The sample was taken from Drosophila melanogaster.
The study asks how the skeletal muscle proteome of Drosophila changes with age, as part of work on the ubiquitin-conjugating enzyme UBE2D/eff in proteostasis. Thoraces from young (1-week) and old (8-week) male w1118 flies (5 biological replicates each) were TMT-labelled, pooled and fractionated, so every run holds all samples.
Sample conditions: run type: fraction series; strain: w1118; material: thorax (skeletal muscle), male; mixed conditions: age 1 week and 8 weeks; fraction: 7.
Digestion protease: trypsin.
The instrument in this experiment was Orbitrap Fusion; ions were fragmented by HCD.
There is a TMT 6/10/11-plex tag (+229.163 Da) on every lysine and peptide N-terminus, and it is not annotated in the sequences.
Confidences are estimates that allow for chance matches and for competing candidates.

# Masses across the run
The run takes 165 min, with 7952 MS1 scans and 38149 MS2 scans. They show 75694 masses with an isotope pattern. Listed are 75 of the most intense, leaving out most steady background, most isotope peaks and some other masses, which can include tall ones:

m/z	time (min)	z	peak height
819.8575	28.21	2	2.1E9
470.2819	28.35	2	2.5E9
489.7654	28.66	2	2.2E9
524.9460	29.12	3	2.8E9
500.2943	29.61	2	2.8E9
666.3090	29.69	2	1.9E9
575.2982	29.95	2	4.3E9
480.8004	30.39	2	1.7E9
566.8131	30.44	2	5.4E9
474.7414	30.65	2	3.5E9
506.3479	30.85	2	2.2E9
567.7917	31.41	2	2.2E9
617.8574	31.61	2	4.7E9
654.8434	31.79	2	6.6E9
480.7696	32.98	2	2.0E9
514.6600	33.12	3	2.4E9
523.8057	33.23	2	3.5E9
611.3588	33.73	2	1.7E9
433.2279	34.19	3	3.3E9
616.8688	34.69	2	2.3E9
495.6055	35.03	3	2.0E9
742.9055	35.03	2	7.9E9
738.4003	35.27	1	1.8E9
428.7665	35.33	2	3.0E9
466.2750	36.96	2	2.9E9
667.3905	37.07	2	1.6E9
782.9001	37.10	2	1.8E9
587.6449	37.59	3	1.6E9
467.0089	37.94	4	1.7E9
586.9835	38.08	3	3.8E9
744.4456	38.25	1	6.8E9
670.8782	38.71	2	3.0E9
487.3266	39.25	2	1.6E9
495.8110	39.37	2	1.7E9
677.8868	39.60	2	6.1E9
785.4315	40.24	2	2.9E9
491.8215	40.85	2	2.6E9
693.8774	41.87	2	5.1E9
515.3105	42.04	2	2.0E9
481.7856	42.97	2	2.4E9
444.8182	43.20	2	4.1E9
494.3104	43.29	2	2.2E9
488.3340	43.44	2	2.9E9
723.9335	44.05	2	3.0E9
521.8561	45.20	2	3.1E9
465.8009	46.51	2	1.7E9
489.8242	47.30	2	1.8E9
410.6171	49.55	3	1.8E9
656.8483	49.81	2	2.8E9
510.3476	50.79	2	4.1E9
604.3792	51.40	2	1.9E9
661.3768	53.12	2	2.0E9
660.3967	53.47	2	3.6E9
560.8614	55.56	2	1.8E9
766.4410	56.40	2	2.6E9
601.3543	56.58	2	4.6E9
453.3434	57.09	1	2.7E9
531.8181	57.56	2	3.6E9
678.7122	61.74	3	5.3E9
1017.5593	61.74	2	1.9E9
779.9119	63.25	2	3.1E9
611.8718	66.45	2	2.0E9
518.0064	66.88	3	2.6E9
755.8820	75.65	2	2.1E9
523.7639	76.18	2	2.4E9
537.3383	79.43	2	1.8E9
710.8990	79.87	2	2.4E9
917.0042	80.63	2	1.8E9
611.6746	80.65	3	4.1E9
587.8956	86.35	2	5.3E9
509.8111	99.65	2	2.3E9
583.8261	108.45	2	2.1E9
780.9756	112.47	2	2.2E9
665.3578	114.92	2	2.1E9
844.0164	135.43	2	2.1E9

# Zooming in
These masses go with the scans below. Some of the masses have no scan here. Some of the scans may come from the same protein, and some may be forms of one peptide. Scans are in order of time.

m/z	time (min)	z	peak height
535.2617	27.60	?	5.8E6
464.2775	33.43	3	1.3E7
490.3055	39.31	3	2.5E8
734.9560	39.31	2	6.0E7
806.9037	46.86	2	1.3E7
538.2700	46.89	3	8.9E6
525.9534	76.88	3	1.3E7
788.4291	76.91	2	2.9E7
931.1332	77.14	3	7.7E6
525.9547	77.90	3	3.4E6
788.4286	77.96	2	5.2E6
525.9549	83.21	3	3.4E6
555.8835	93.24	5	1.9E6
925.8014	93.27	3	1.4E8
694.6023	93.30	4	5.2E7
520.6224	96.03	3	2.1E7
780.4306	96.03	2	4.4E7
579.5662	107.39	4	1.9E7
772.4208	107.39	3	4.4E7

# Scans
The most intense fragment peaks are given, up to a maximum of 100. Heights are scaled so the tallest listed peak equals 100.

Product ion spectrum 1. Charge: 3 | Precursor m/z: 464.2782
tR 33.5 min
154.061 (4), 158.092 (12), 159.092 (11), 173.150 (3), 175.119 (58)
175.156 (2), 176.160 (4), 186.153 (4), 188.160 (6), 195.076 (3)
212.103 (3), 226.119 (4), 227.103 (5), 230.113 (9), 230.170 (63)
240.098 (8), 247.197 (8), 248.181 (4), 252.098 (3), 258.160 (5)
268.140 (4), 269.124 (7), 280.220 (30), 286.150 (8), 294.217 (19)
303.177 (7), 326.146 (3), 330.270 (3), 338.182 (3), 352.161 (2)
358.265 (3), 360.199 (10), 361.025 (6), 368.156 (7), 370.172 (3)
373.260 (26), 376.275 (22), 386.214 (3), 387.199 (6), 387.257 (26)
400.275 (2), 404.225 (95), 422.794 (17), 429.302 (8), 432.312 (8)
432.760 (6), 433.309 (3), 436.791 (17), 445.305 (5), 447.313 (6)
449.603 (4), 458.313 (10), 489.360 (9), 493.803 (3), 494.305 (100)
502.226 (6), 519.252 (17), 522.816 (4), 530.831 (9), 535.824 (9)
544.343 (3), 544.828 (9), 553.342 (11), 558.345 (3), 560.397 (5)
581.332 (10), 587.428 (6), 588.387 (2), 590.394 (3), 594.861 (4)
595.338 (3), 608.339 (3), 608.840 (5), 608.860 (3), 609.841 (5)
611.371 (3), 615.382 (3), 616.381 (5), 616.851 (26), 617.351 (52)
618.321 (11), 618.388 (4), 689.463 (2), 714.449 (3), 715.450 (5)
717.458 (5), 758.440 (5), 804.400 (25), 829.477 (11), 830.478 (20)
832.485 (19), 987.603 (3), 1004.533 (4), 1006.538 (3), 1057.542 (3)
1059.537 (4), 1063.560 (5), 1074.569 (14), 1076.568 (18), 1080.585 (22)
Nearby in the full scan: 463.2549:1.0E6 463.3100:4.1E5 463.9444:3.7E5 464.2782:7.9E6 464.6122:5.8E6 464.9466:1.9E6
Candidates, best first:
- KWVDTQR, probability 0.99
From: Glycogen phosphorylase (Glyp, Q9XTL9)
Identified fragments: 158.092 = y(1)-NH3 | 159.092 = imm(W) | 175.119 = y(1) | 212.103 = int(TQ-H2O) | 230.113 = int(TQ) | 230.170 = cleaved tag | 286.150 = y(2)-NH3 | 294.217 = b(1)^2+ | 303.177 = y(2) | 386.214 = y(3)-H2O | 387.199 = y(3)-NH3 | 387.257 = b(2)^2+ | 404.225 = y(3) | 436.791 = b(3)^2+ | 494.305 = b(4)^2+ | 502.226 = y(4)-NH3 | 519.252 = y(4) | 535.824 = b(5)-H2O^2+ | 544.828 = b(5)^2+ | 587.428 = b(1) | 608.860 = b(6)^2+ | 618.321 = y(5) | 804.400 = y(6) | 987.603 = b(4)

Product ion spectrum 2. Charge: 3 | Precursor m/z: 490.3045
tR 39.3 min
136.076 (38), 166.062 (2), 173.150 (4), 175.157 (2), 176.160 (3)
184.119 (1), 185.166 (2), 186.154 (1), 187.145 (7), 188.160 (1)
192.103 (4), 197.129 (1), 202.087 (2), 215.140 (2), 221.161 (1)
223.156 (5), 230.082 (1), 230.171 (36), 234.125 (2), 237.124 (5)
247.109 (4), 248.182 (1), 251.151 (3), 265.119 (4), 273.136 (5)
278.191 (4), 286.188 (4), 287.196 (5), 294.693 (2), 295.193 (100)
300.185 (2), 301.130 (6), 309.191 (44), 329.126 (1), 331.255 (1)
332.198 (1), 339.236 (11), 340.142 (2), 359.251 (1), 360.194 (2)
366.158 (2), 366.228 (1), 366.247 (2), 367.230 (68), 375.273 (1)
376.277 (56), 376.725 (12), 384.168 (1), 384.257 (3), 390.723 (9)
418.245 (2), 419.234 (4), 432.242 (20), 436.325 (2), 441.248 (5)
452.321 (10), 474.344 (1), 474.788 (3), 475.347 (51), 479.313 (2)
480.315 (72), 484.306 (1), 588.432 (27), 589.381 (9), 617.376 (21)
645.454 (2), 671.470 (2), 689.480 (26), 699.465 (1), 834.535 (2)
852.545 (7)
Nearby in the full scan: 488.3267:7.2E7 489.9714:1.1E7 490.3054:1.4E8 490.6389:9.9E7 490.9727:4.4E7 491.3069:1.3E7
Candidates, best first:
- HLHYTLVK, probability 0.99
From: Glycogen phosphorylase (Glyp, Q9XTL9)
Identified fragments: 136.076 = imm(Y) | 184.119 = b(1)^2+ | 187.145 = int(TL-CO) | 197.129 = int(TL-H2O) | 215.140 = int(TL) | 223.156 = int(LH-CO) | 230.171 = cleaved tag | 237.124 = int(YT-CO) | 247.109 = int(YT-H2O) | 251.151 = int(LH) | 265.119 = int(YT) | 273.136 = int(HY-CO) | 300.185 = b(3)-H2O^2+ | 301.130 = int(HY) | 309.191 = b(3)^2+ | 339.236 = a(1) | 359.251 = y(1)-NH3 | 367.230 = b(1) | 376.277 = y(1) | 390.723 = b(4)^2+ | 432.242 = b(5)-H2O^2+ | 441.248 = b(5)^2+ | 452.321 = a(2) | 475.347 = y(2) | 480.315 = b(2) | 484.306 = prec-H2O^3+ | 588.432 = y(3) | 589.381 = a(3) | 617.376 = b(3) | 671.470 = y(4)-H2O | 689.480 = y(4) | 834.535 = y(5)-H2O | 852.545 = y(5)

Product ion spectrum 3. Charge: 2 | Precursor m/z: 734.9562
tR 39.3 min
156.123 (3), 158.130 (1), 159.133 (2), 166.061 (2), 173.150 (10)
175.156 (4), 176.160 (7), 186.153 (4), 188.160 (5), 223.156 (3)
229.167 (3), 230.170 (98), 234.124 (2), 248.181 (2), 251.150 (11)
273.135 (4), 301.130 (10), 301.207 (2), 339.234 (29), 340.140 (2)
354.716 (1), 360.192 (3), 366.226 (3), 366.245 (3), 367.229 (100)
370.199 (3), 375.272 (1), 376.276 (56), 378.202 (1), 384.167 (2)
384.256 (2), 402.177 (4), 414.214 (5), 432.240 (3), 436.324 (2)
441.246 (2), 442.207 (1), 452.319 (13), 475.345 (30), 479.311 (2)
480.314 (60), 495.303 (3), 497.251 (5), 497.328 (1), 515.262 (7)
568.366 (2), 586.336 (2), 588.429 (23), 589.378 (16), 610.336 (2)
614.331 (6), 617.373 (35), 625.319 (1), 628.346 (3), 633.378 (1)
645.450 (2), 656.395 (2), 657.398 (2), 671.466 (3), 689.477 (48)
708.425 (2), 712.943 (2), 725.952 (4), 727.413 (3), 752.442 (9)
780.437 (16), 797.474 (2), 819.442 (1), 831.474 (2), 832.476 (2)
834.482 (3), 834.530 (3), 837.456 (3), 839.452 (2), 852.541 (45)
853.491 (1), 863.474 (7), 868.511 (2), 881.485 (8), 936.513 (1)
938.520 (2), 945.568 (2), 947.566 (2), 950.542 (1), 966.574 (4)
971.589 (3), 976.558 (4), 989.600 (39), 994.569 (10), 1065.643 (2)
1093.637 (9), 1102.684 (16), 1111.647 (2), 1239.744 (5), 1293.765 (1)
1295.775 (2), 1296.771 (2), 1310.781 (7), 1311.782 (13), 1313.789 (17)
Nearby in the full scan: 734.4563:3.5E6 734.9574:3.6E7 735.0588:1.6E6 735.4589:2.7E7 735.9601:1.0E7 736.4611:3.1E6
Same neutral mass as scan 2, at another charge and at about the same time. Shared peaks include scan 2's b(2), b(3), b(5)^2+, y(1), y(2), y(3), y(4) and y(5).
Candidates, best first:
- HLHYTLVK, probability 0.99
From: Glycogen phosphorylase (Glyp, Q9XTL9)
Identified fragments: 223.156 = int(LH-CO) | 230.170 = cleaved tag | 251.150 = int(LH) | 273.135 = int(HY-CO) | 301.130 = int(HY) | 339.234 = a(1) | 360.192 = int(YTL-H2O) | 367.229 = b(1) | 376.276 = y(1) | 378.202 = int(YTL) | 384.167 = int(HYT-H2O) | 402.177 = int(HYT) | 414.214 = int(LHY) | 432.240 = b(5)-H2O^2+ | 441.246 = b(5)^2+ | 452.319 = a(2) | 475.345 = y(2) | 480.314 = b(2) | 495.303 = y(6)^2+ | 515.262 = int(LHYT) | 588.429 = y(3) | 589.378 = a(3) | 617.373 = b(3) | 671.466 = y(4)-H2O | 689.477 = y(4) | 725.952 = prec-H2O^2+ | 752.442 = a(4) | 780.437 = b(4) | 834.530 = y(5)-H2O | 852.541 = y(5) | 853.491 = a(5) | 863.474 = b(5)-H2O | 881.485 = b(5) | 966.574 = a(6) | 971.589 = y(6)-H2O | 976.558 = b(6)-H2O | 989.600 = y(6) | 994.569 = b(6) | 1065.643 = a(7) | 1093.637 = b(7) | 1102.684 = y(7)
Looks chimeric with: APVAASAAPSTTEADQEK/3 at m/z 734.72, with 497.328 = b(3) | 568.366 = b(4) | 633.378 = y(3) | 797.474 = b(7) | 819.442 = y(5) | 868.511 = b(8)

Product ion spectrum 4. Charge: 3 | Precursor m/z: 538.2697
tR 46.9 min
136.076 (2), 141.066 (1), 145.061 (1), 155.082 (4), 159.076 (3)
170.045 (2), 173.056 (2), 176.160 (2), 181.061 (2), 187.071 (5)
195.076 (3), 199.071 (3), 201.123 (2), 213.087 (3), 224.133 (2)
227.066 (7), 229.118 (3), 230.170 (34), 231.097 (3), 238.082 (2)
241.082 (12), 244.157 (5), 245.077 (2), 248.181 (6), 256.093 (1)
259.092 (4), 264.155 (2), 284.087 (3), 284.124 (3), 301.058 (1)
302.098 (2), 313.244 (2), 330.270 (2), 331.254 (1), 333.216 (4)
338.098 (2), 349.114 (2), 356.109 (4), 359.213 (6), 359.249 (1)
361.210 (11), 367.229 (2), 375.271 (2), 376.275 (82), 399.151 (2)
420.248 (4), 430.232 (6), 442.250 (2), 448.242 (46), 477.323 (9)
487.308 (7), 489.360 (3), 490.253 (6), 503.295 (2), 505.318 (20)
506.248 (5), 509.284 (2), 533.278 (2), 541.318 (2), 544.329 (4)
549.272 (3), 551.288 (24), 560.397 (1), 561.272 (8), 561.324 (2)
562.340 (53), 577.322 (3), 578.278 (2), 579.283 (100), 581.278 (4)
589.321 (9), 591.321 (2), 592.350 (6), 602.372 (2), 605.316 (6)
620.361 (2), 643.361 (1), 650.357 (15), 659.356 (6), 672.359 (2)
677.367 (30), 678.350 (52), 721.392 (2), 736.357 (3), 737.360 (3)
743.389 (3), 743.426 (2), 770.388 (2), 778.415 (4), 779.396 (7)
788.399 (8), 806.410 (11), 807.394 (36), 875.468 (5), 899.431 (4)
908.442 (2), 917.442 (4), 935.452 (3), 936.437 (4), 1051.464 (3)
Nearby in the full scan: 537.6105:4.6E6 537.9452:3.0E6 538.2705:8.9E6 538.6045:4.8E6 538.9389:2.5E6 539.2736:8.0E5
Candidates, best first:
- MSMVEEDGEK, probability 0.99
From: Glycogen phosphorylase (Glyp, Q9XTL9)
Identified fragments: 145.061 = int(DG-CO) | 159.076 = int(GE-CO) | 173.056 = int(DG) | 187.071 = int(GE) | 201.123 = int(VE-CO) | 227.066 = int(ED-H2O) | 229.118 = int(VE) | 230.170 = cleaved tag | 231.097 = int(EE-CO) | 241.082 = int(EE-H2O) | 244.157 = y(2)-H2O^2+ | 245.077 = int(ED) | 259.092 = int(EE) | 284.087 = int(EDG-H2O) | 302.098 = int(EDG) | 333.216 = a(1) | 359.249 = y(1)-NH3 | 361.210 = b(1) | 376.275 = y(1) | 420.248 = a(2) | 430.232 = b(2)-H2O | 448.242 = b(2) | 487.308 = y(2)-H2O | 505.318 = y(2) | 544.329 = y(3)-H2O | 551.288 = a(3) | 561.272 = b(3)-H2O | 562.340 = y(3) | 579.283 = b(3) | 650.357 = a(4) | 659.356 = y(4)-H2O | 677.367 = y(4) | 678.350 = b(4) | 779.396 = a(5) | 788.399 = y(5)-H2O | 806.410 = y(5) | 807.394 = b(5) | 908.442 = a(6) | 917.442 = y(6)-H2O | 935.452 = y(6) | 936.437 = b(6) | 1051.464 = b(7)
Looks chimeric with: EM[+15.9949]VMPGEDTK/3 at m/z 537.61, with 477.323 = y(2) | 506.248 = b(2) | 592.350 = y(3) | 605.316 = b(3) | 721.392 = y(4) | 736.357 = b(4) | 778.415 = y(5) | 875.468 = y(6)

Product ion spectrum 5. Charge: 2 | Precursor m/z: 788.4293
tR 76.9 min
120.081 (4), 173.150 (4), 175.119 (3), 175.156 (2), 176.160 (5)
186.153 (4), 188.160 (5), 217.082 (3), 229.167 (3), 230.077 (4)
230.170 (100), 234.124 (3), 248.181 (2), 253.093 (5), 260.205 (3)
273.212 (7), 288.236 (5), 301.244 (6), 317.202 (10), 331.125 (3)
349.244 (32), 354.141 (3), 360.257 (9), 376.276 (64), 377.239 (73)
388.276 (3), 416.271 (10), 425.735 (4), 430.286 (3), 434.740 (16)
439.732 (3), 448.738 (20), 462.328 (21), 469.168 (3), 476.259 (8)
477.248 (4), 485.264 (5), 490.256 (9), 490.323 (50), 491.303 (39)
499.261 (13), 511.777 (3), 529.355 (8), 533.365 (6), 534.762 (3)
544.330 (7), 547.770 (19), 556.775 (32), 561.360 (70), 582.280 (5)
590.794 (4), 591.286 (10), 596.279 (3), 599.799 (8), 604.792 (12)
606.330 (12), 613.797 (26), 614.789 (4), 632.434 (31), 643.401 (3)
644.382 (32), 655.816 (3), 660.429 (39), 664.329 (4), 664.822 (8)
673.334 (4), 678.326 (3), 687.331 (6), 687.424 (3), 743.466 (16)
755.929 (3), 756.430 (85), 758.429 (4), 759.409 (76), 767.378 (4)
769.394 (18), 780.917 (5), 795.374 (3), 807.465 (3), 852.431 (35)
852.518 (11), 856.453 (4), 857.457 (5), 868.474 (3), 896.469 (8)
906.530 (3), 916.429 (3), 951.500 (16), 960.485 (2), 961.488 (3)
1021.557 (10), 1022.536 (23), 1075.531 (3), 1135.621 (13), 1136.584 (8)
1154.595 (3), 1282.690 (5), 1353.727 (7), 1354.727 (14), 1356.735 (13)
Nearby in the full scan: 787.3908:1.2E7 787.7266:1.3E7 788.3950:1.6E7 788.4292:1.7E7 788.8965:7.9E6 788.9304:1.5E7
Candidates, best first:
- FIAVM[+15.9949]YDDK, probability 0.99
From: AT21416p (Past1, Q8T8W3)
Identified fragments: 120.081 = imm(F) | 230.170 = cleaved tag | 349.244 = a(1) | 376.276 = y(1) | 377.239 = b(1) | 462.328 = a(2) | 490.323 = b(2) | 491.303 = y(2) | 533.365 = a(3) | 534.762 = y(7)-H2O^2+ | 561.360 = b(3) | 606.330 = y(3) | 632.434 = a(4) | 660.429 = b(4) | 743.466 = b(5)-CH4SO | 756.430 = prec-CH4SO^2+ | 769.394 = y(4) | 807.465 = b(5) | 852.431 = y(5)-CH4SO | 906.530 = b(6)-CH4SO | 916.429 = y(5) | 951.500 = y(6)-CH4SO | 1021.557 = b(7)-CH4SO | 1022.536 = y(7)-CH4SO | 1135.621 = y(8)-CH4SO | 1136.584 = b(8)-CH4SO
Looks chimeric with: SINVDSDNLGMEGPSPLTER/3 at m/z 787.39, with 175.119 = y(1) | 430.286 = b(2) | 544.330 = b(3) | 643.401 = b(4) | 758.429 = b(5) | 856.453 = y(8) | 960.485 = b(7)

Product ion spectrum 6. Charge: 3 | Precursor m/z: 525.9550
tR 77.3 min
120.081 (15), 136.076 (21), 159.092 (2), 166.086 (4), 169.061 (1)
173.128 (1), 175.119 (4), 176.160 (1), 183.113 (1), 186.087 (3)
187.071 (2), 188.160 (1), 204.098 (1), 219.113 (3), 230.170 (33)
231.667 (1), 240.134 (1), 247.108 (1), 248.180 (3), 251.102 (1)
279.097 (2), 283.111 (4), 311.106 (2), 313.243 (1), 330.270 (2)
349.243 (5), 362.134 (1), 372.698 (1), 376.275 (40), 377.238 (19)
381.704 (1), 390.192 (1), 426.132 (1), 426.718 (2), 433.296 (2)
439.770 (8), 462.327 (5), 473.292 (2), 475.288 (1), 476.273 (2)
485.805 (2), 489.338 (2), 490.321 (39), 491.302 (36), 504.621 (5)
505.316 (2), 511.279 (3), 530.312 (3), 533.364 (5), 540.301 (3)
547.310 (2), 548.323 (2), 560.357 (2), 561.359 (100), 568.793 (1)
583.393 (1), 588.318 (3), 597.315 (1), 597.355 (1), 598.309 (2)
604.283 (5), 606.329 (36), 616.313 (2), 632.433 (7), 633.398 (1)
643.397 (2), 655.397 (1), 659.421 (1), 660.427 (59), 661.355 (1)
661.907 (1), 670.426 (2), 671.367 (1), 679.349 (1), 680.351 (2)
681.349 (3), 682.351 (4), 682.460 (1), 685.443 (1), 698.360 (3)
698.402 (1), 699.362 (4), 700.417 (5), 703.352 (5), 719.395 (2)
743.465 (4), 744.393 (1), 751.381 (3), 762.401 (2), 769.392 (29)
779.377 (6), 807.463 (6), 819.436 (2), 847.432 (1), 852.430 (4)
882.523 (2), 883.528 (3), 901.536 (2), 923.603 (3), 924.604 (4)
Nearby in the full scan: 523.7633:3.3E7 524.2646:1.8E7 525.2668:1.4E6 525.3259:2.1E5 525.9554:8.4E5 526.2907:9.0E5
The same neutral mass as scan 5, at another charge and at about the same time. The peaks in common include scan 5's b(2), b(3), b(4), b(5), y(1), y(2), y(3) and y(4).
Candidates, best first:
- FIAVM[+15.9949]YDDK, probability 0.99
From: AT21416p (Past1, Q8T8W3)
Identified fragments: 120.081 = imm(F) | 136.076 = imm(Y) | 230.170 = cleaved tag | 251.102 = int(YD-CO) | 279.097 = int(YD) | 283.111 = int(M[+15.9949]Y-CO) | 311.106 = int(M[+15.9949]Y) | 349.243 = a(1) | 376.275 = y(1) | 377.238 = b(1) | 426.132 = int(M[+15.9949]YD) | 462.327 = a(2) | 473.292 = y(2)-H2O | 490.321 = b(2) | 491.302 = y(2) | 504.621 = prec-CH4SO^3+ | 533.364 = a(3) | 561.359 = b(3) | 588.318 = y(3)-H2O | 606.329 = y(3) | 632.433 = a(4) | 660.427 = b(4) | 743.465 = b(5)-CH4SO | 751.381 = y(4)-H2O | 769.392 = y(4) | 807.463 = b(5) | 852.430 = y(5)-CH4SO

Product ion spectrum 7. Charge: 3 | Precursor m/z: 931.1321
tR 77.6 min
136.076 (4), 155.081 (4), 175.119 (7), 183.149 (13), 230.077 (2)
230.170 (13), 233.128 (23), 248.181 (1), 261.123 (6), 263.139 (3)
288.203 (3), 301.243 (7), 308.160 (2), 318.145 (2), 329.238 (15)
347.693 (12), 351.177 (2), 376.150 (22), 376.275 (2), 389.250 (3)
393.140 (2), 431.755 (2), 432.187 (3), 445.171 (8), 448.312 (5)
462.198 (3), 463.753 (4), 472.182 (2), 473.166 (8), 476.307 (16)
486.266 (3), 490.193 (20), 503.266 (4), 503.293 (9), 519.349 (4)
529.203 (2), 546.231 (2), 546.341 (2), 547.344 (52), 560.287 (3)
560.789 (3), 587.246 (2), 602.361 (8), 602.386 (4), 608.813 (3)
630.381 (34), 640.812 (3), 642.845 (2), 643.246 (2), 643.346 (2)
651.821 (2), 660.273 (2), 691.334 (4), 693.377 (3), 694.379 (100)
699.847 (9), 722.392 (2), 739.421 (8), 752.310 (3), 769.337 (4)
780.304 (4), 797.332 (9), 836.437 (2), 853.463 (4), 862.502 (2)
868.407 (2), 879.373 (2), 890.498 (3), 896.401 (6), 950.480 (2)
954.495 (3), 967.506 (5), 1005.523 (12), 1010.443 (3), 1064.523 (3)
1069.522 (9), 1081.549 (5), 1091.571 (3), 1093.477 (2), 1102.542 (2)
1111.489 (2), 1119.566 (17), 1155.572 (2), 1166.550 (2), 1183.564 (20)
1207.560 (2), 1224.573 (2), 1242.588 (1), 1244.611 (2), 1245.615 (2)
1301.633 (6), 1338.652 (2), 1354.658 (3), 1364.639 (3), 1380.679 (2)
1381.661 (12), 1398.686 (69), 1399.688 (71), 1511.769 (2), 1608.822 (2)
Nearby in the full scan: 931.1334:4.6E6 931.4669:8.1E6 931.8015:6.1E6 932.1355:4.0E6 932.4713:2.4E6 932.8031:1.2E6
Candidates, best first:
- VFAM[+15.9949]PYDNPIPGYNNNHVNTLR, probability 0.99
From: Glycogen phosphorylase (Glyp, Q9XTL9)
Identified fragments: 136.076 = imm(Y) | 155.081 = int(PG) | 175.119 = y(1) | 230.077 = int(DN) | 230.170 = cleaved tag | 233.128 = int(PY-CO) | 261.123 = int(PY) | 288.203 = y(2) | 301.243 = a(1) | 318.145 = int(PGY) | 329.238 = b(1) | 351.177 = int(NHV) | 376.150 = int(PYD) | 389.250 = y(3) | 393.140 = int(YDN) | 432.187 = int(PGYN) | 448.312 = a(2) | 476.307 = b(2) | 486.266 = y(4)-NH3 | 490.193 = int(PYDN) | 503.293 = y(4) | 519.349 = a(3) | 546.231 = int(PGYNN) | 547.344 = b(3) | 587.246 = int(PYDNP) | 602.361 = y(5) | 630.381 = b(4)-CH4SO | 660.273 = int(PGYNNN) | 691.334 = y(12)-NH3^2+ | 694.379 = b(4) | 699.847 = y(12)^2+ | 722.392 = y(6)-NH3 | 739.421 = y(6) | 836.437 = y(7)-NH3 | 853.463 = y(7) | 890.498 = b(6)-CH4SO | 950.480 = y(8)-NH3 | 954.495 = b(6) | 967.506 = y(8) | 1005.523 = b(7)-CH4SO | 1064.523 = y(9)-NH3 | 1069.522 = b(7) | 1081.549 = y(9) | 1119.566 = b(8)-CH4SO | 1155.572 = a(8) | 1183.564 = b(8) | 1244.611 = y(10) | 1245.615 = y(10) isotope | 1301.633 = y(11) | 1380.679 = y(12)-H2O | 1381.661 = y(12)-NH3 | 1398.686 = y(12) | 1399.688 = y(12) isotope | 1511.769 = y(13) | 1608.822 = y(14)

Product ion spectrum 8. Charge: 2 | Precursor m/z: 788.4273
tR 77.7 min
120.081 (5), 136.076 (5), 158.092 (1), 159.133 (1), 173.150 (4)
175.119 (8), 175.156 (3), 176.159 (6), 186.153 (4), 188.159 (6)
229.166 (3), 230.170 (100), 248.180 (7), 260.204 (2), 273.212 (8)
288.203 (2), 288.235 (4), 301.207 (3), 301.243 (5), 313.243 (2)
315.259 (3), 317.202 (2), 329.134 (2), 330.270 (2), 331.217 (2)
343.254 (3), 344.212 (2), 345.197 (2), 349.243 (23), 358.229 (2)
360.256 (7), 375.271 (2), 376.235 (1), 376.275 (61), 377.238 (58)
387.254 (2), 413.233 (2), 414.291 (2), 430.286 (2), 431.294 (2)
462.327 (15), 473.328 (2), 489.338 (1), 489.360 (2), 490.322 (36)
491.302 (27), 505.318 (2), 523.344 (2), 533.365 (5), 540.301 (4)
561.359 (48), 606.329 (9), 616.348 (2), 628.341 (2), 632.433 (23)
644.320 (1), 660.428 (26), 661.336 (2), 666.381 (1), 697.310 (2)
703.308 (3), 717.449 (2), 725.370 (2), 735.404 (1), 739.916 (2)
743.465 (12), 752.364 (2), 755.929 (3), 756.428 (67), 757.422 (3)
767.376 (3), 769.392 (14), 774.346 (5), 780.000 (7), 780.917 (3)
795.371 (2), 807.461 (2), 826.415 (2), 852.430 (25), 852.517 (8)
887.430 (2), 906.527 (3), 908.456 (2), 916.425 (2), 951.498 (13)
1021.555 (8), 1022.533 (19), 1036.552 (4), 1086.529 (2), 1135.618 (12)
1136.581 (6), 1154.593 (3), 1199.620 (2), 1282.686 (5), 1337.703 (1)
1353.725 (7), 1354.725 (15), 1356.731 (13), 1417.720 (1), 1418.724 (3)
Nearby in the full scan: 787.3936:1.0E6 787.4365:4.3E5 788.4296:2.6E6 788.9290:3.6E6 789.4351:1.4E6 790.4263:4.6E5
Same neutral mass as scan 6, in a different charge state and at about the same time. The peaks in common include that scan's b(2), b(3), b(4), b(5), y(1), y(2), y(3) and y(4).
Candidates, best first:
- FIAVM[+15.9949]YDDK, probability 0.99
From: AT21416p (Past1, Q8T8W3)
Identified fragments: 120.081 = imm(F) | 136.076 = imm(Y) | 230.170 = cleaved tag | 349.243 = a(1) | 376.275 = y(1) | 377.238 = b(1) | 462.327 = a(2) | 490.322 = b(2) | 491.302 = y(2) | 533.365 = a(3) | 561.359 = b(3) | 606.329 = y(3) | 632.433 = a(4) | 660.428 = b(4) | 743.465 = b(5)-CH4SO | 752.364 = y(4)-NH3 | 756.428 = prec-CH4SO^2+ | 769.392 = y(4) | 807.461 = b(5) | 852.430 = y(5)-CH4SO | 906.527 = b(6)-CH4SO | 916.425 = y(5) | 951.498 = y(6)-CH4SO | 1021.555 = b(7)-CH4SO | 1022.533 = y(7)-CH4SO | 1086.529 = y(7) | 1135.618 = y(8)-CH4SO | 1136.581 = b(8)-CH4SO | 1199.620 = y(8)

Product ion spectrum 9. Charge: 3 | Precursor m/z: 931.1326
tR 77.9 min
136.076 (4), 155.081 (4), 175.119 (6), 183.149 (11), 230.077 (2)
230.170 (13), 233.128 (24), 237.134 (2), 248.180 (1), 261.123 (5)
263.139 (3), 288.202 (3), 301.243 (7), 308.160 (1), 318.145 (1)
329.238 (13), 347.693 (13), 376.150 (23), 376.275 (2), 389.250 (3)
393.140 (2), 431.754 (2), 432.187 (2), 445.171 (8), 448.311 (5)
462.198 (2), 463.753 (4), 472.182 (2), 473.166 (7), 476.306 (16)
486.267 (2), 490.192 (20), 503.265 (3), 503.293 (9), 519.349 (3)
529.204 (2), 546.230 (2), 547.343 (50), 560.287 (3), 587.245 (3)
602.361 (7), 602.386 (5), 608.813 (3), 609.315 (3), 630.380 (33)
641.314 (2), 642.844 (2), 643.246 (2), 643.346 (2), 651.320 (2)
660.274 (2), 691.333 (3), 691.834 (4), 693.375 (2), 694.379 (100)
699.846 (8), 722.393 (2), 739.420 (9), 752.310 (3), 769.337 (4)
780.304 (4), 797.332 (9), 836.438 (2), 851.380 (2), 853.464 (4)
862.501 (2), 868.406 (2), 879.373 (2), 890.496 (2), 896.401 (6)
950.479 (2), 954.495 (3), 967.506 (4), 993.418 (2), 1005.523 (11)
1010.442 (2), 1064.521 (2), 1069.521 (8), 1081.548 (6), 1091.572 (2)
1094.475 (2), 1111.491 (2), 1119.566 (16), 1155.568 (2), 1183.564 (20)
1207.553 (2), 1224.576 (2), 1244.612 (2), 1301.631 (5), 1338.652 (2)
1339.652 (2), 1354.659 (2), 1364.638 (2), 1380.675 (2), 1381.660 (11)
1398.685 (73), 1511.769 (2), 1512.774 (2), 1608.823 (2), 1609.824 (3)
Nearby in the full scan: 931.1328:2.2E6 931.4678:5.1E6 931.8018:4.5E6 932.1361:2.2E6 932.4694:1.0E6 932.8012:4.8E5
Same precursor as scan 7 and at about the same time. Shared peaks include that scan's y(8), y(9), y(10), y(11), y(12), y(12)^2+, y(13) and y(14).
Candidates, best first:
- VFAM[+15.9949]PYDNPIPGYNNNHVNTLR, probability 0.99
From: Glycogen phosphorylase (Glyp, Q9XTL9)
Identified fragments: 136.076 = imm(Y) | 155.081 = int(PG) | 175.119 = y(1) | 230.077 = int(DN) | 230.170 = cleaved tag | 233.128 = int(PY-CO) | 237.134 = int(HV) | 261.123 = int(PY) | 288.202 = y(2) | 301.243 = a(1) | 318.145 = int(PGY) | 329.238 = b(1) | 376.150 = int(PYD) | 389.250 = y(3) | 393.140 = int(YDN) | 432.187 = int(PGYN) | 448.311 = a(2) | 476.306 = b(2) | 486.267 = y(4)-NH3 | 490.192 = int(PYDN) | 503.293 = y(4) | 519.349 = a(3) | 546.230 = int(PGYNN) | 547.343 = b(3) | 587.245 = int(PYDNP) | 602.361 = y(5) | 630.380 = b(4)-CH4SO | 651.320 = y(11)^2+ | 660.274 = int(PGYNNN) | 691.333 = y(12)-NH3^2+ | 691.834 = y(12)-NH3^2+ isotope | 694.379 = b(4) | 699.846 = y(12)^2+ | 722.393 = y(6)-NH3 | 739.420 = y(6) | 836.438 = y(7)-NH3 | 853.464 = y(7) | 890.496 = b(6)-CH4SO | 950.479 = y(8)-NH3 | 954.495 = b(6) | 967.506 = y(8) | 1005.523 = b(7)-CH4SO | 1064.521 = y(9)-NH3 | 1069.521 = b(7) | 1081.548 = y(9) | 1119.566 = b(8)-CH4SO | 1155.568 = a(8) | 1183.564 = b(8) | 1244.612 = y(10) | 1301.631 = y(11) | 1380.675 = y(12)-H2O | 1381.660 = y(12)-NH3 | 1398.685 = y(12) | 1511.769 = y(13) | 1512.774 = y(13) isotope | 1608.823 = y(14) | 1609.824 = y(14) isotope

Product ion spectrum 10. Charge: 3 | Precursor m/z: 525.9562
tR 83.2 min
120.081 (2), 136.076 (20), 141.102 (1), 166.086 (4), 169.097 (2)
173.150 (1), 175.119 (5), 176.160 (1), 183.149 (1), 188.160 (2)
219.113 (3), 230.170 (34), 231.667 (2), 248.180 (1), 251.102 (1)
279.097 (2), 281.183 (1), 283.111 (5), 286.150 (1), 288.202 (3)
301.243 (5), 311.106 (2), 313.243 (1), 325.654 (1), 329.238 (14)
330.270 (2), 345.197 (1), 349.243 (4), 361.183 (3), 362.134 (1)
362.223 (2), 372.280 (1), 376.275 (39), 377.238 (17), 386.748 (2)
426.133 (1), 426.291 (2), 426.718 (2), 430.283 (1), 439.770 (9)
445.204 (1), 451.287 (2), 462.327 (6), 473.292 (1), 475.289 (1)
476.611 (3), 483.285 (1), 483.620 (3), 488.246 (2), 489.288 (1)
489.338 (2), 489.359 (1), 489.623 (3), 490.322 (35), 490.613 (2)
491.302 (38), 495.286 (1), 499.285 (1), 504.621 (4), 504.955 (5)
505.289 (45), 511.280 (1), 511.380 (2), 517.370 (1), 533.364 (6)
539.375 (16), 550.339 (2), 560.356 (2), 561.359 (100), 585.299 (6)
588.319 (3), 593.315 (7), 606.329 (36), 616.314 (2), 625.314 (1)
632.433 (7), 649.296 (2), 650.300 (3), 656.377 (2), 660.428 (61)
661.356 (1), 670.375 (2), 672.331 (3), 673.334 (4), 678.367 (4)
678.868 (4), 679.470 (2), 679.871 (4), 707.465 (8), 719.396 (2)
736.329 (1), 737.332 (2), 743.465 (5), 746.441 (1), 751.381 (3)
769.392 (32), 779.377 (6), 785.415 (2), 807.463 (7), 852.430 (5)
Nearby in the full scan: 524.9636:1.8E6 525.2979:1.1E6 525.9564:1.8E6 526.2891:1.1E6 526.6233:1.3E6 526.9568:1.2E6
Same neutral mass as scan 5, in a different charge state, but 6 min later. Recurring here: that scan's b(2), b(3), b(4), b(5), y(1), y(2), y(3) and y(4).
Candidates, best first:
- FIAVM[+15.9949]YDDK, probability 0.99
From: AT21416p (Past1, Q8T8W3)
Identified fragments: 120.081 = imm(F) | 136.076 = imm(Y) | 230.170 = cleaved tag | 251.102 = int(YD-CO) | 279.097 = int(YD) | 283.111 = int(M[+15.9949]Y-CO) | 311.106 = int(M[+15.9949]Y) | 349.243 = a(1) | 376.275 = y(1) | 377.238 = b(1) | 426.133 = int(M[+15.9949]YD) | 462.327 = a(2) | 473.292 = y(2)-H2O | 490.322 = b(2) | 491.302 = y(2) | 504.621 = prec-CH4SO^3+ | 504.955 = prec-CH4SO^3+ isotope | 533.364 = a(3) | 561.359 = b(3) | 588.319 = y(3)-H2O | 606.329 = y(3) | 632.433 = a(4) | 660.428 = b(4) | 743.465 = b(5)-CH4SO | 751.381 = y(4)-H2O | 769.392 = y(4) | 807.463 = b(5) | 852.430 = y(5)-CH4SO

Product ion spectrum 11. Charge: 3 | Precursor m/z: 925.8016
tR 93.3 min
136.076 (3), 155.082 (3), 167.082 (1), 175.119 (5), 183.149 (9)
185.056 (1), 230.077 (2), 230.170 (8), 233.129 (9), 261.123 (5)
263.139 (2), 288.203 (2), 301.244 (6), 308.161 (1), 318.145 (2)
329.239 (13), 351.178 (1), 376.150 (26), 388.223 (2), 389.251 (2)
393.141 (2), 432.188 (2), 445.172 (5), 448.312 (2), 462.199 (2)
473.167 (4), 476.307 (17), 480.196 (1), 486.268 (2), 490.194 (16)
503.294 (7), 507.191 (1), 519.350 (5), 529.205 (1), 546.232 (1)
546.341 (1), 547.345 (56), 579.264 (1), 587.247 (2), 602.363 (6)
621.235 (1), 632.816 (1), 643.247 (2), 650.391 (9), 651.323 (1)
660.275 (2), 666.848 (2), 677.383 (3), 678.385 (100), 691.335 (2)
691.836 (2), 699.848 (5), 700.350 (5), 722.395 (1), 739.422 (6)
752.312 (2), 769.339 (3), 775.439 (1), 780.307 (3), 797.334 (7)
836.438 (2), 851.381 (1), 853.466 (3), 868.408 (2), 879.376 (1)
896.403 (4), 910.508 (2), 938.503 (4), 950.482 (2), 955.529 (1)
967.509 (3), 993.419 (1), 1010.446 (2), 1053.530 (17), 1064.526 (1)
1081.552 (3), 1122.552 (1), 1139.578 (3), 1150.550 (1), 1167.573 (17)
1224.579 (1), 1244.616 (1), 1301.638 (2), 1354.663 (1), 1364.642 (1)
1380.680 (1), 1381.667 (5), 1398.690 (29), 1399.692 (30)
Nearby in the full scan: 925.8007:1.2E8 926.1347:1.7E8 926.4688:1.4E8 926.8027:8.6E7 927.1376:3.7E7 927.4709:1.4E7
Relative to scan 7, the neutral mass is about 15.99 Da lighter. The peaks in common include that scan's y(6), y(7), y(8), y(9), y(10), y(11), y(12) and y(12)^2+. Moved by the same mass: scan 7's b(4) to 678.385, b(6) to 938.503, b(7) to 1053.530, b(8) to 1167.573.
Candidates, best first:
- VFAMPYDNPIPGYNNNHVNTLR, probability 0.99
From: Glycogen phosphorylase (Glyp, Q9XTL9)
Identified fragments: 136.076 = imm(Y) | 155.082 = int(PG) | 175.119 = y(1) | 230.077 = int(DN) | 230.170 = cleaved tag | 233.129 = int(PY-CO) | 261.123 = int(PY) | 288.203 = y(2) | 301.244 = a(1) | 318.145 = int(PGY) | 329.239 = b(1) | 351.178 = int(NHV) | 376.150 = int(PYD) | 389.251 = y(3) | 393.141 = int(YDN) | 432.188 = int(PGYN) | 448.312 = a(2) | 476.307 = b(2) | 480.196 = int(NNNH) | 486.268 = y(4)-NH3 | 490.194 = int(PYDN) | 503.294 = y(4) | 507.191 = int(MPYD) | 519.350 = a(3) | 546.232 = int(PGYNN) | 547.345 = b(3) | 587.247 = int(PYDNP) | 602.363 = y(5) | 650.391 = a(4) | 651.323 = y(11)^2+ | 660.275 = int(PGYNNN) | 678.385 = b(4) | 691.335 = y(12)-NH3^2+ | 691.836 = y(12)-NH3^2+ isotope | 699.848 = y(12)^2+ | 700.350 = y(12)^2+ isotope | 722.395 = y(6)-NH3 | 739.422 = y(6) | 775.439 = b(5) | 836.438 = y(7)-NH3 | 853.466 = y(7) | 910.508 = a(6) | 938.503 = b(6) | 950.482 = y(8)-NH3 | 967.509 = y(8) | 1053.530 = b(7) | 1064.526 = y(9)-NH3 | 1081.552 = y(9) | 1139.578 = a(8) | 1150.550 = y(20)^2+ | 1167.573 = b(8) | 1244.616 = y(10) | 1301.638 = y(11) | 1380.680 = y(12)-H2O | 1381.667 = y(12)-NH3 | 1398.690 = y(12) | 1399.692 = y(12) isotope

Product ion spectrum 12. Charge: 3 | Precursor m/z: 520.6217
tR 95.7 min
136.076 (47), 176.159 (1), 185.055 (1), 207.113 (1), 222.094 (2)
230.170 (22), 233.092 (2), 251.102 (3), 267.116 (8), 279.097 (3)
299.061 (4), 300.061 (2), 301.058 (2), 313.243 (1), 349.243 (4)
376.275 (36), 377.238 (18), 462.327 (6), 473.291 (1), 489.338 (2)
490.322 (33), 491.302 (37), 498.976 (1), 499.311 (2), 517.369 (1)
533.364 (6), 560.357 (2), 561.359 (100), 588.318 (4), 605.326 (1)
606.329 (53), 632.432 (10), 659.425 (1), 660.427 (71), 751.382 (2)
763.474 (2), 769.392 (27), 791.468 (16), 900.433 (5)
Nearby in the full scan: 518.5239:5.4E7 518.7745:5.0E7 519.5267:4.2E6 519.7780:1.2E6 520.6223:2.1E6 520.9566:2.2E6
Against scan 8, the neutral mass is about 16.00 Da lighter. Recurring here: scan 8's b(1), b(2), b(3), b(4), y(1), y(2), y(3) and y(4). Shifted by that mass: that scan's b(5) to 791.468, y(5) to 900.433.
Candidates, best first:
- FIAVMYDDK, probability 0.99
From: AT21416p (Past1, Q8T8W3)
Identified fragments: 136.076 = imm(Y) | 230.170 = cleaved tag | 251.102 = int(YD-CO) | 279.097 = int(YD) | 349.243 = a(1) | 376.275 = y(1) | 377.238 = b(1) | 462.327 = a(2) | 473.291 = y(2)-H2O | 490.322 = b(2) | 491.302 = y(2) | 533.364 = a(3) | 561.359 = b(3) | 588.318 = y(3)-H2O | 606.329 = y(3) | 632.432 = a(4) | 660.427 = b(4) | 751.382 = y(4)-H2O | 763.474 = a(5) | 769.392 = y(4) | 791.468 = b(5) | 900.433 = y(5)

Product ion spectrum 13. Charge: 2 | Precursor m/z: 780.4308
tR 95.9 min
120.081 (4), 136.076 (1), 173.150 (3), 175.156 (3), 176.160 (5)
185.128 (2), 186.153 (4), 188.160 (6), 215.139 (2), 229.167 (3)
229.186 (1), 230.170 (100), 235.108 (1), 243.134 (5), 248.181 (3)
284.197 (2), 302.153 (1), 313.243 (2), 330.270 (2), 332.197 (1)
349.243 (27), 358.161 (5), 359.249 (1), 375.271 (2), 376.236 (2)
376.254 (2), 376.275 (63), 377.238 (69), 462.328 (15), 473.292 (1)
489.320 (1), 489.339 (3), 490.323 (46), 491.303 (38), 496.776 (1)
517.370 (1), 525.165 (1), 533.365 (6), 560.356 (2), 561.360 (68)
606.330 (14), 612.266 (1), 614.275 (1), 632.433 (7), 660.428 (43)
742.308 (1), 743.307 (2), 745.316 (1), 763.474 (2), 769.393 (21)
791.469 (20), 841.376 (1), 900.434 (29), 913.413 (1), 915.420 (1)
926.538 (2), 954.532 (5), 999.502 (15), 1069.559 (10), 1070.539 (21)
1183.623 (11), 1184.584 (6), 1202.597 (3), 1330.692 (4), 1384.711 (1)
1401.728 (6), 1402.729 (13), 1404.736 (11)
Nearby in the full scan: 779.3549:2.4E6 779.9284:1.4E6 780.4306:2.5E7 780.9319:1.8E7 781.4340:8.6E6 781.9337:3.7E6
Same neutral mass as scan 12, in a different charge state and at about the same time. The peaks in common include scan 12's b(3), b(4), b(5), y(1), y(2), y(3), y(4) and y(5).
Candidates, best first:
- FIAVMYDDK, probability 0.99
From: AT21416p (Past1, Q8T8W3)
Identified fragments: 120.081 = imm(F) | 136.076 = imm(Y) | 185.128 = int(IA) | 230.170 = cleaved tag | 284.197 = int(IAV) | 302.153 = int(AVM) | 349.243 = a(1) | 359.249 = y(1)-NH3 | 376.275 = y(1) | 377.238 = b(1) | 462.328 = a(2) | 473.292 = y(2)-H2O | 490.323 = b(2) | 491.303 = y(2) | 525.165 = int(MYDD) | 533.365 = a(3) | 561.360 = b(3) | 606.330 = y(3) | 632.433 = a(4) | 660.428 = b(4) | 763.474 = a(5) | 769.393 = y(4) | 791.469 = b(5) | 900.434 = y(5) | 926.538 = a(6) | 954.532 = b(6) | 999.502 = y(6) | 1069.559 = b(7) | 1070.539 = y(7) | 1183.623 = y(8) | 1184.584 = b(8)

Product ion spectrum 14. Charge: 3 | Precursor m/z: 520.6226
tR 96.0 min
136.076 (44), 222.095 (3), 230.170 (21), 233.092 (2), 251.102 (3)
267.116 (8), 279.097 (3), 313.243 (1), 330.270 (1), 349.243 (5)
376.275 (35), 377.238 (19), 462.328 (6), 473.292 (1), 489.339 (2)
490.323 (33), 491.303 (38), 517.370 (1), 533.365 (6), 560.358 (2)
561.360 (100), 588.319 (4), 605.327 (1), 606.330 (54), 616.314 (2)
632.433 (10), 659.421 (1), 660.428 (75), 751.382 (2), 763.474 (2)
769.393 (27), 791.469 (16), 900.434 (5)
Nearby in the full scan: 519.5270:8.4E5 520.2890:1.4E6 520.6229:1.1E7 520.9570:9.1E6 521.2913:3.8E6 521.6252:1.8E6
The same neutral mass as scan 13, at another charge and at about the same time. The peaks in common include scan 13's b(3), b(4), b(5), y(1), y(2), y(3), y(4) and y(5).
Candidates, best first:
- FIAVMYDDK, probability 0.99
From: AT21416p (Past1, Q8T8W3)
Identified fragments: 136.076 = imm(Y) | 230.170 = cleaved tag | 251.102 = int(YD-CO) | 279.097 = int(YD) | 349.243 = a(1) | 376.275 = y(1) | 377.238 = b(1) | 462.328 = a(2) | 473.292 = y(2)-H2O | 490.323 = b(2) | 491.303 = y(2) | 533.365 = a(3) | 561.360 = b(3) | 588.319 = y(3)-H2O | 606.330 = y(3) | 632.433 = a(4) | 660.428 = b(4) | 751.382 = y(4)-H2O | 763.474 = a(5) | 769.393 = y(4) | 791.469 = b(5) | 900.434 = y(5)

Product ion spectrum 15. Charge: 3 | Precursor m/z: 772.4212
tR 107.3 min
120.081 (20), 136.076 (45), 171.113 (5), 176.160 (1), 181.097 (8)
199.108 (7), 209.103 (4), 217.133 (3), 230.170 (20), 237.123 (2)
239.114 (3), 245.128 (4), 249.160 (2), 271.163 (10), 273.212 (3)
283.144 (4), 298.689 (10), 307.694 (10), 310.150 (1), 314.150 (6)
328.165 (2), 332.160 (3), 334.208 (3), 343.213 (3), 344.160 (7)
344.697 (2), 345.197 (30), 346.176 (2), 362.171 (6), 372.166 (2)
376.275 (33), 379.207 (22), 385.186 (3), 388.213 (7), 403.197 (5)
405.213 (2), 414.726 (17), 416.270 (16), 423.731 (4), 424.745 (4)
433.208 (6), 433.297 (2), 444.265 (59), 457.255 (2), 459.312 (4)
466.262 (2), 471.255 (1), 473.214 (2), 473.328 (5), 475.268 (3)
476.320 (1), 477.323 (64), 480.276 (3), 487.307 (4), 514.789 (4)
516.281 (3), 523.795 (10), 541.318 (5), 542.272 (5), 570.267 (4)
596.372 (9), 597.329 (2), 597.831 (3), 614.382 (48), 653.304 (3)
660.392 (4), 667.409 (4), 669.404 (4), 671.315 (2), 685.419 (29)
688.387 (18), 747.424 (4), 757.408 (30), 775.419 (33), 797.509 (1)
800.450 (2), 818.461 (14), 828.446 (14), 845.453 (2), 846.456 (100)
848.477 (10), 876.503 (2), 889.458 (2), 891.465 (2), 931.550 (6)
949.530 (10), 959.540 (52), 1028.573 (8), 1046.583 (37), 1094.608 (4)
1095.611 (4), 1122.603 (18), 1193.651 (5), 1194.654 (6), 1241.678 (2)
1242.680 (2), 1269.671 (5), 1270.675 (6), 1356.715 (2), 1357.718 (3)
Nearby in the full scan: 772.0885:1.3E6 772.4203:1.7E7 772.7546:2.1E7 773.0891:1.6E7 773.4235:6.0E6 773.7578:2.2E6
Candidates, best first:
- DVPFSAIYFPTYAHTK, probability 0.99
From: Electrogenic aspartate/glutamate antiporter Aralar, mitochondrial (Aralar, Q9VA73)
Identified fragments: 120.081 = imm(F) | 136.076 = imm(Y) | 171.113 = int(PT-CO) | 181.097 = int(PT-H2O) | 199.108 = int(PT) | 209.103 = int(AH) | 217.133 = int(PF-CO) | 230.170 = cleaved tag | 239.114 = int(HT) | 245.128 = int(PF) | 298.689 = y(3)-H2O^2+ | 307.694 = y(3)^2+ | 310.150 = int(AHT) | 314.150 = int(PFS-H2O) | 328.165 = int(FPT-H2O) | 332.160 = int(PFS) | 334.208 = y(4)-H2O^2+ | 343.213 = y(4)^2+ | 344.160 = int(PTY-H2O) | 345.197 = b(1) | 346.176 = int(FPT) | 362.171 = int(PTY) | 372.166 = int(YAH) | 376.275 = y(1) | 403.197 = int(PFSA) | 416.270 = a(2) | 424.745 = y(5)^2+ | 433.208 = int(PTYA) | 444.265 = b(2) | 459.312 = y(2)-H2O | 466.262 = y(6)-H2O^2+ | 473.214 = int(TYAH) | 475.268 = y(6)^2+ | 477.323 = y(2) | 514.789 = y(7)-H2O^2+ | 516.281 = int(PFSAI) | 523.795 = y(7)^2+ | 541.318 = b(3) | 570.267 = int(PTYAH) | 596.372 = y(3)-H2O | 597.329 = y(8)^2+ | 597.831 = y(8)^2+ isotope | 614.382 = y(3) | 660.392 = a(4) | 667.409 = y(4)-H2O | 671.315 = int(PTYAHT) | 685.419 = y(4) | 688.387 = b(4) | 747.424 = a(5) | 757.408 = b(5)-H2O | 775.419 = b(5) | 818.461 = a(6) | 828.446 = b(6)-H2O | 846.456 = b(6) | 848.477 = y(5) | 931.550 = a(7) | 949.530 = y(6) | 959.540 = b(7) | 1028.573 = y(7)-H2O | 1046.583 = y(7) | 1094.608 = a(8) | 1095.611 = a(8) isotope | 1122.603 = b(8) | 1193.651 = y(8) | 1194.654 = y(8) isotope | 1241.678 = a(9) | 1242.680 = a(9) isotope | 1269.671 = b(9) | 1270.675 = b(9) isotope | 1356.715 = y(9) | 1357.718 = y(9) isotope

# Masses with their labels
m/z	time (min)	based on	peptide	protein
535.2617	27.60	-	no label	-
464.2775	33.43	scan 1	KWVDTQR	Glyp
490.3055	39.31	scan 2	HLHYTLVK	Glyp
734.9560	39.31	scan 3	HLHYTLVK	Glyp
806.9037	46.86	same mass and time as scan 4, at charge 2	MSMVEEDGEK	Glyp
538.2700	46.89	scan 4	MSMVEEDGEK	Glyp
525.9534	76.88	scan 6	FIAVM[+15.9949]YDDK	Past1
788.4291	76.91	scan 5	FIAVM[+15.9949]YDDK	Past1
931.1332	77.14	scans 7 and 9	VFAM[+15.9949]PYDNPIPGYNNNHVNTLR	Glyp
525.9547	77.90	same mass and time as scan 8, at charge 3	FIAVM[+15.9949]YDDK	Past1
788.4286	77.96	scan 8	FIAVM[+15.9949]YDDK	Past1
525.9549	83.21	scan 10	FIAVM[+15.9949]YDDK	Past1
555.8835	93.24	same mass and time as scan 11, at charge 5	VFAMPYDNPIPGYNNNHVNTLR	Glyp
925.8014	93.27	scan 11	VFAMPYDNPIPGYNNNHVNTLR	Glyp
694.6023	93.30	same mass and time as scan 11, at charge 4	VFAMPYDNPIPGYNNNHVNTLR	Glyp
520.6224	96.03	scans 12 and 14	FIAVMYDDK	Past1
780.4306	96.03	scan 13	FIAVMYDDK	Past1
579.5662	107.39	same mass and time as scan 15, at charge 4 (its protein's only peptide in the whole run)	DVPFSAIYFPTYAHTK	Aralar (rests on one peptide)
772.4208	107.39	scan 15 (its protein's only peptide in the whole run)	DVPFSAIYFPTYAHTK	Aralar (rests on one peptide)

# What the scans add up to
- Scans 1, 2, 3, 4, 7, 9 and 11: 4 peptides of Glycogen phosphorylase (Glyp, Q9XTL9). These scans cover residues 35-42, 215-243 and 429-438 of its 844 residues.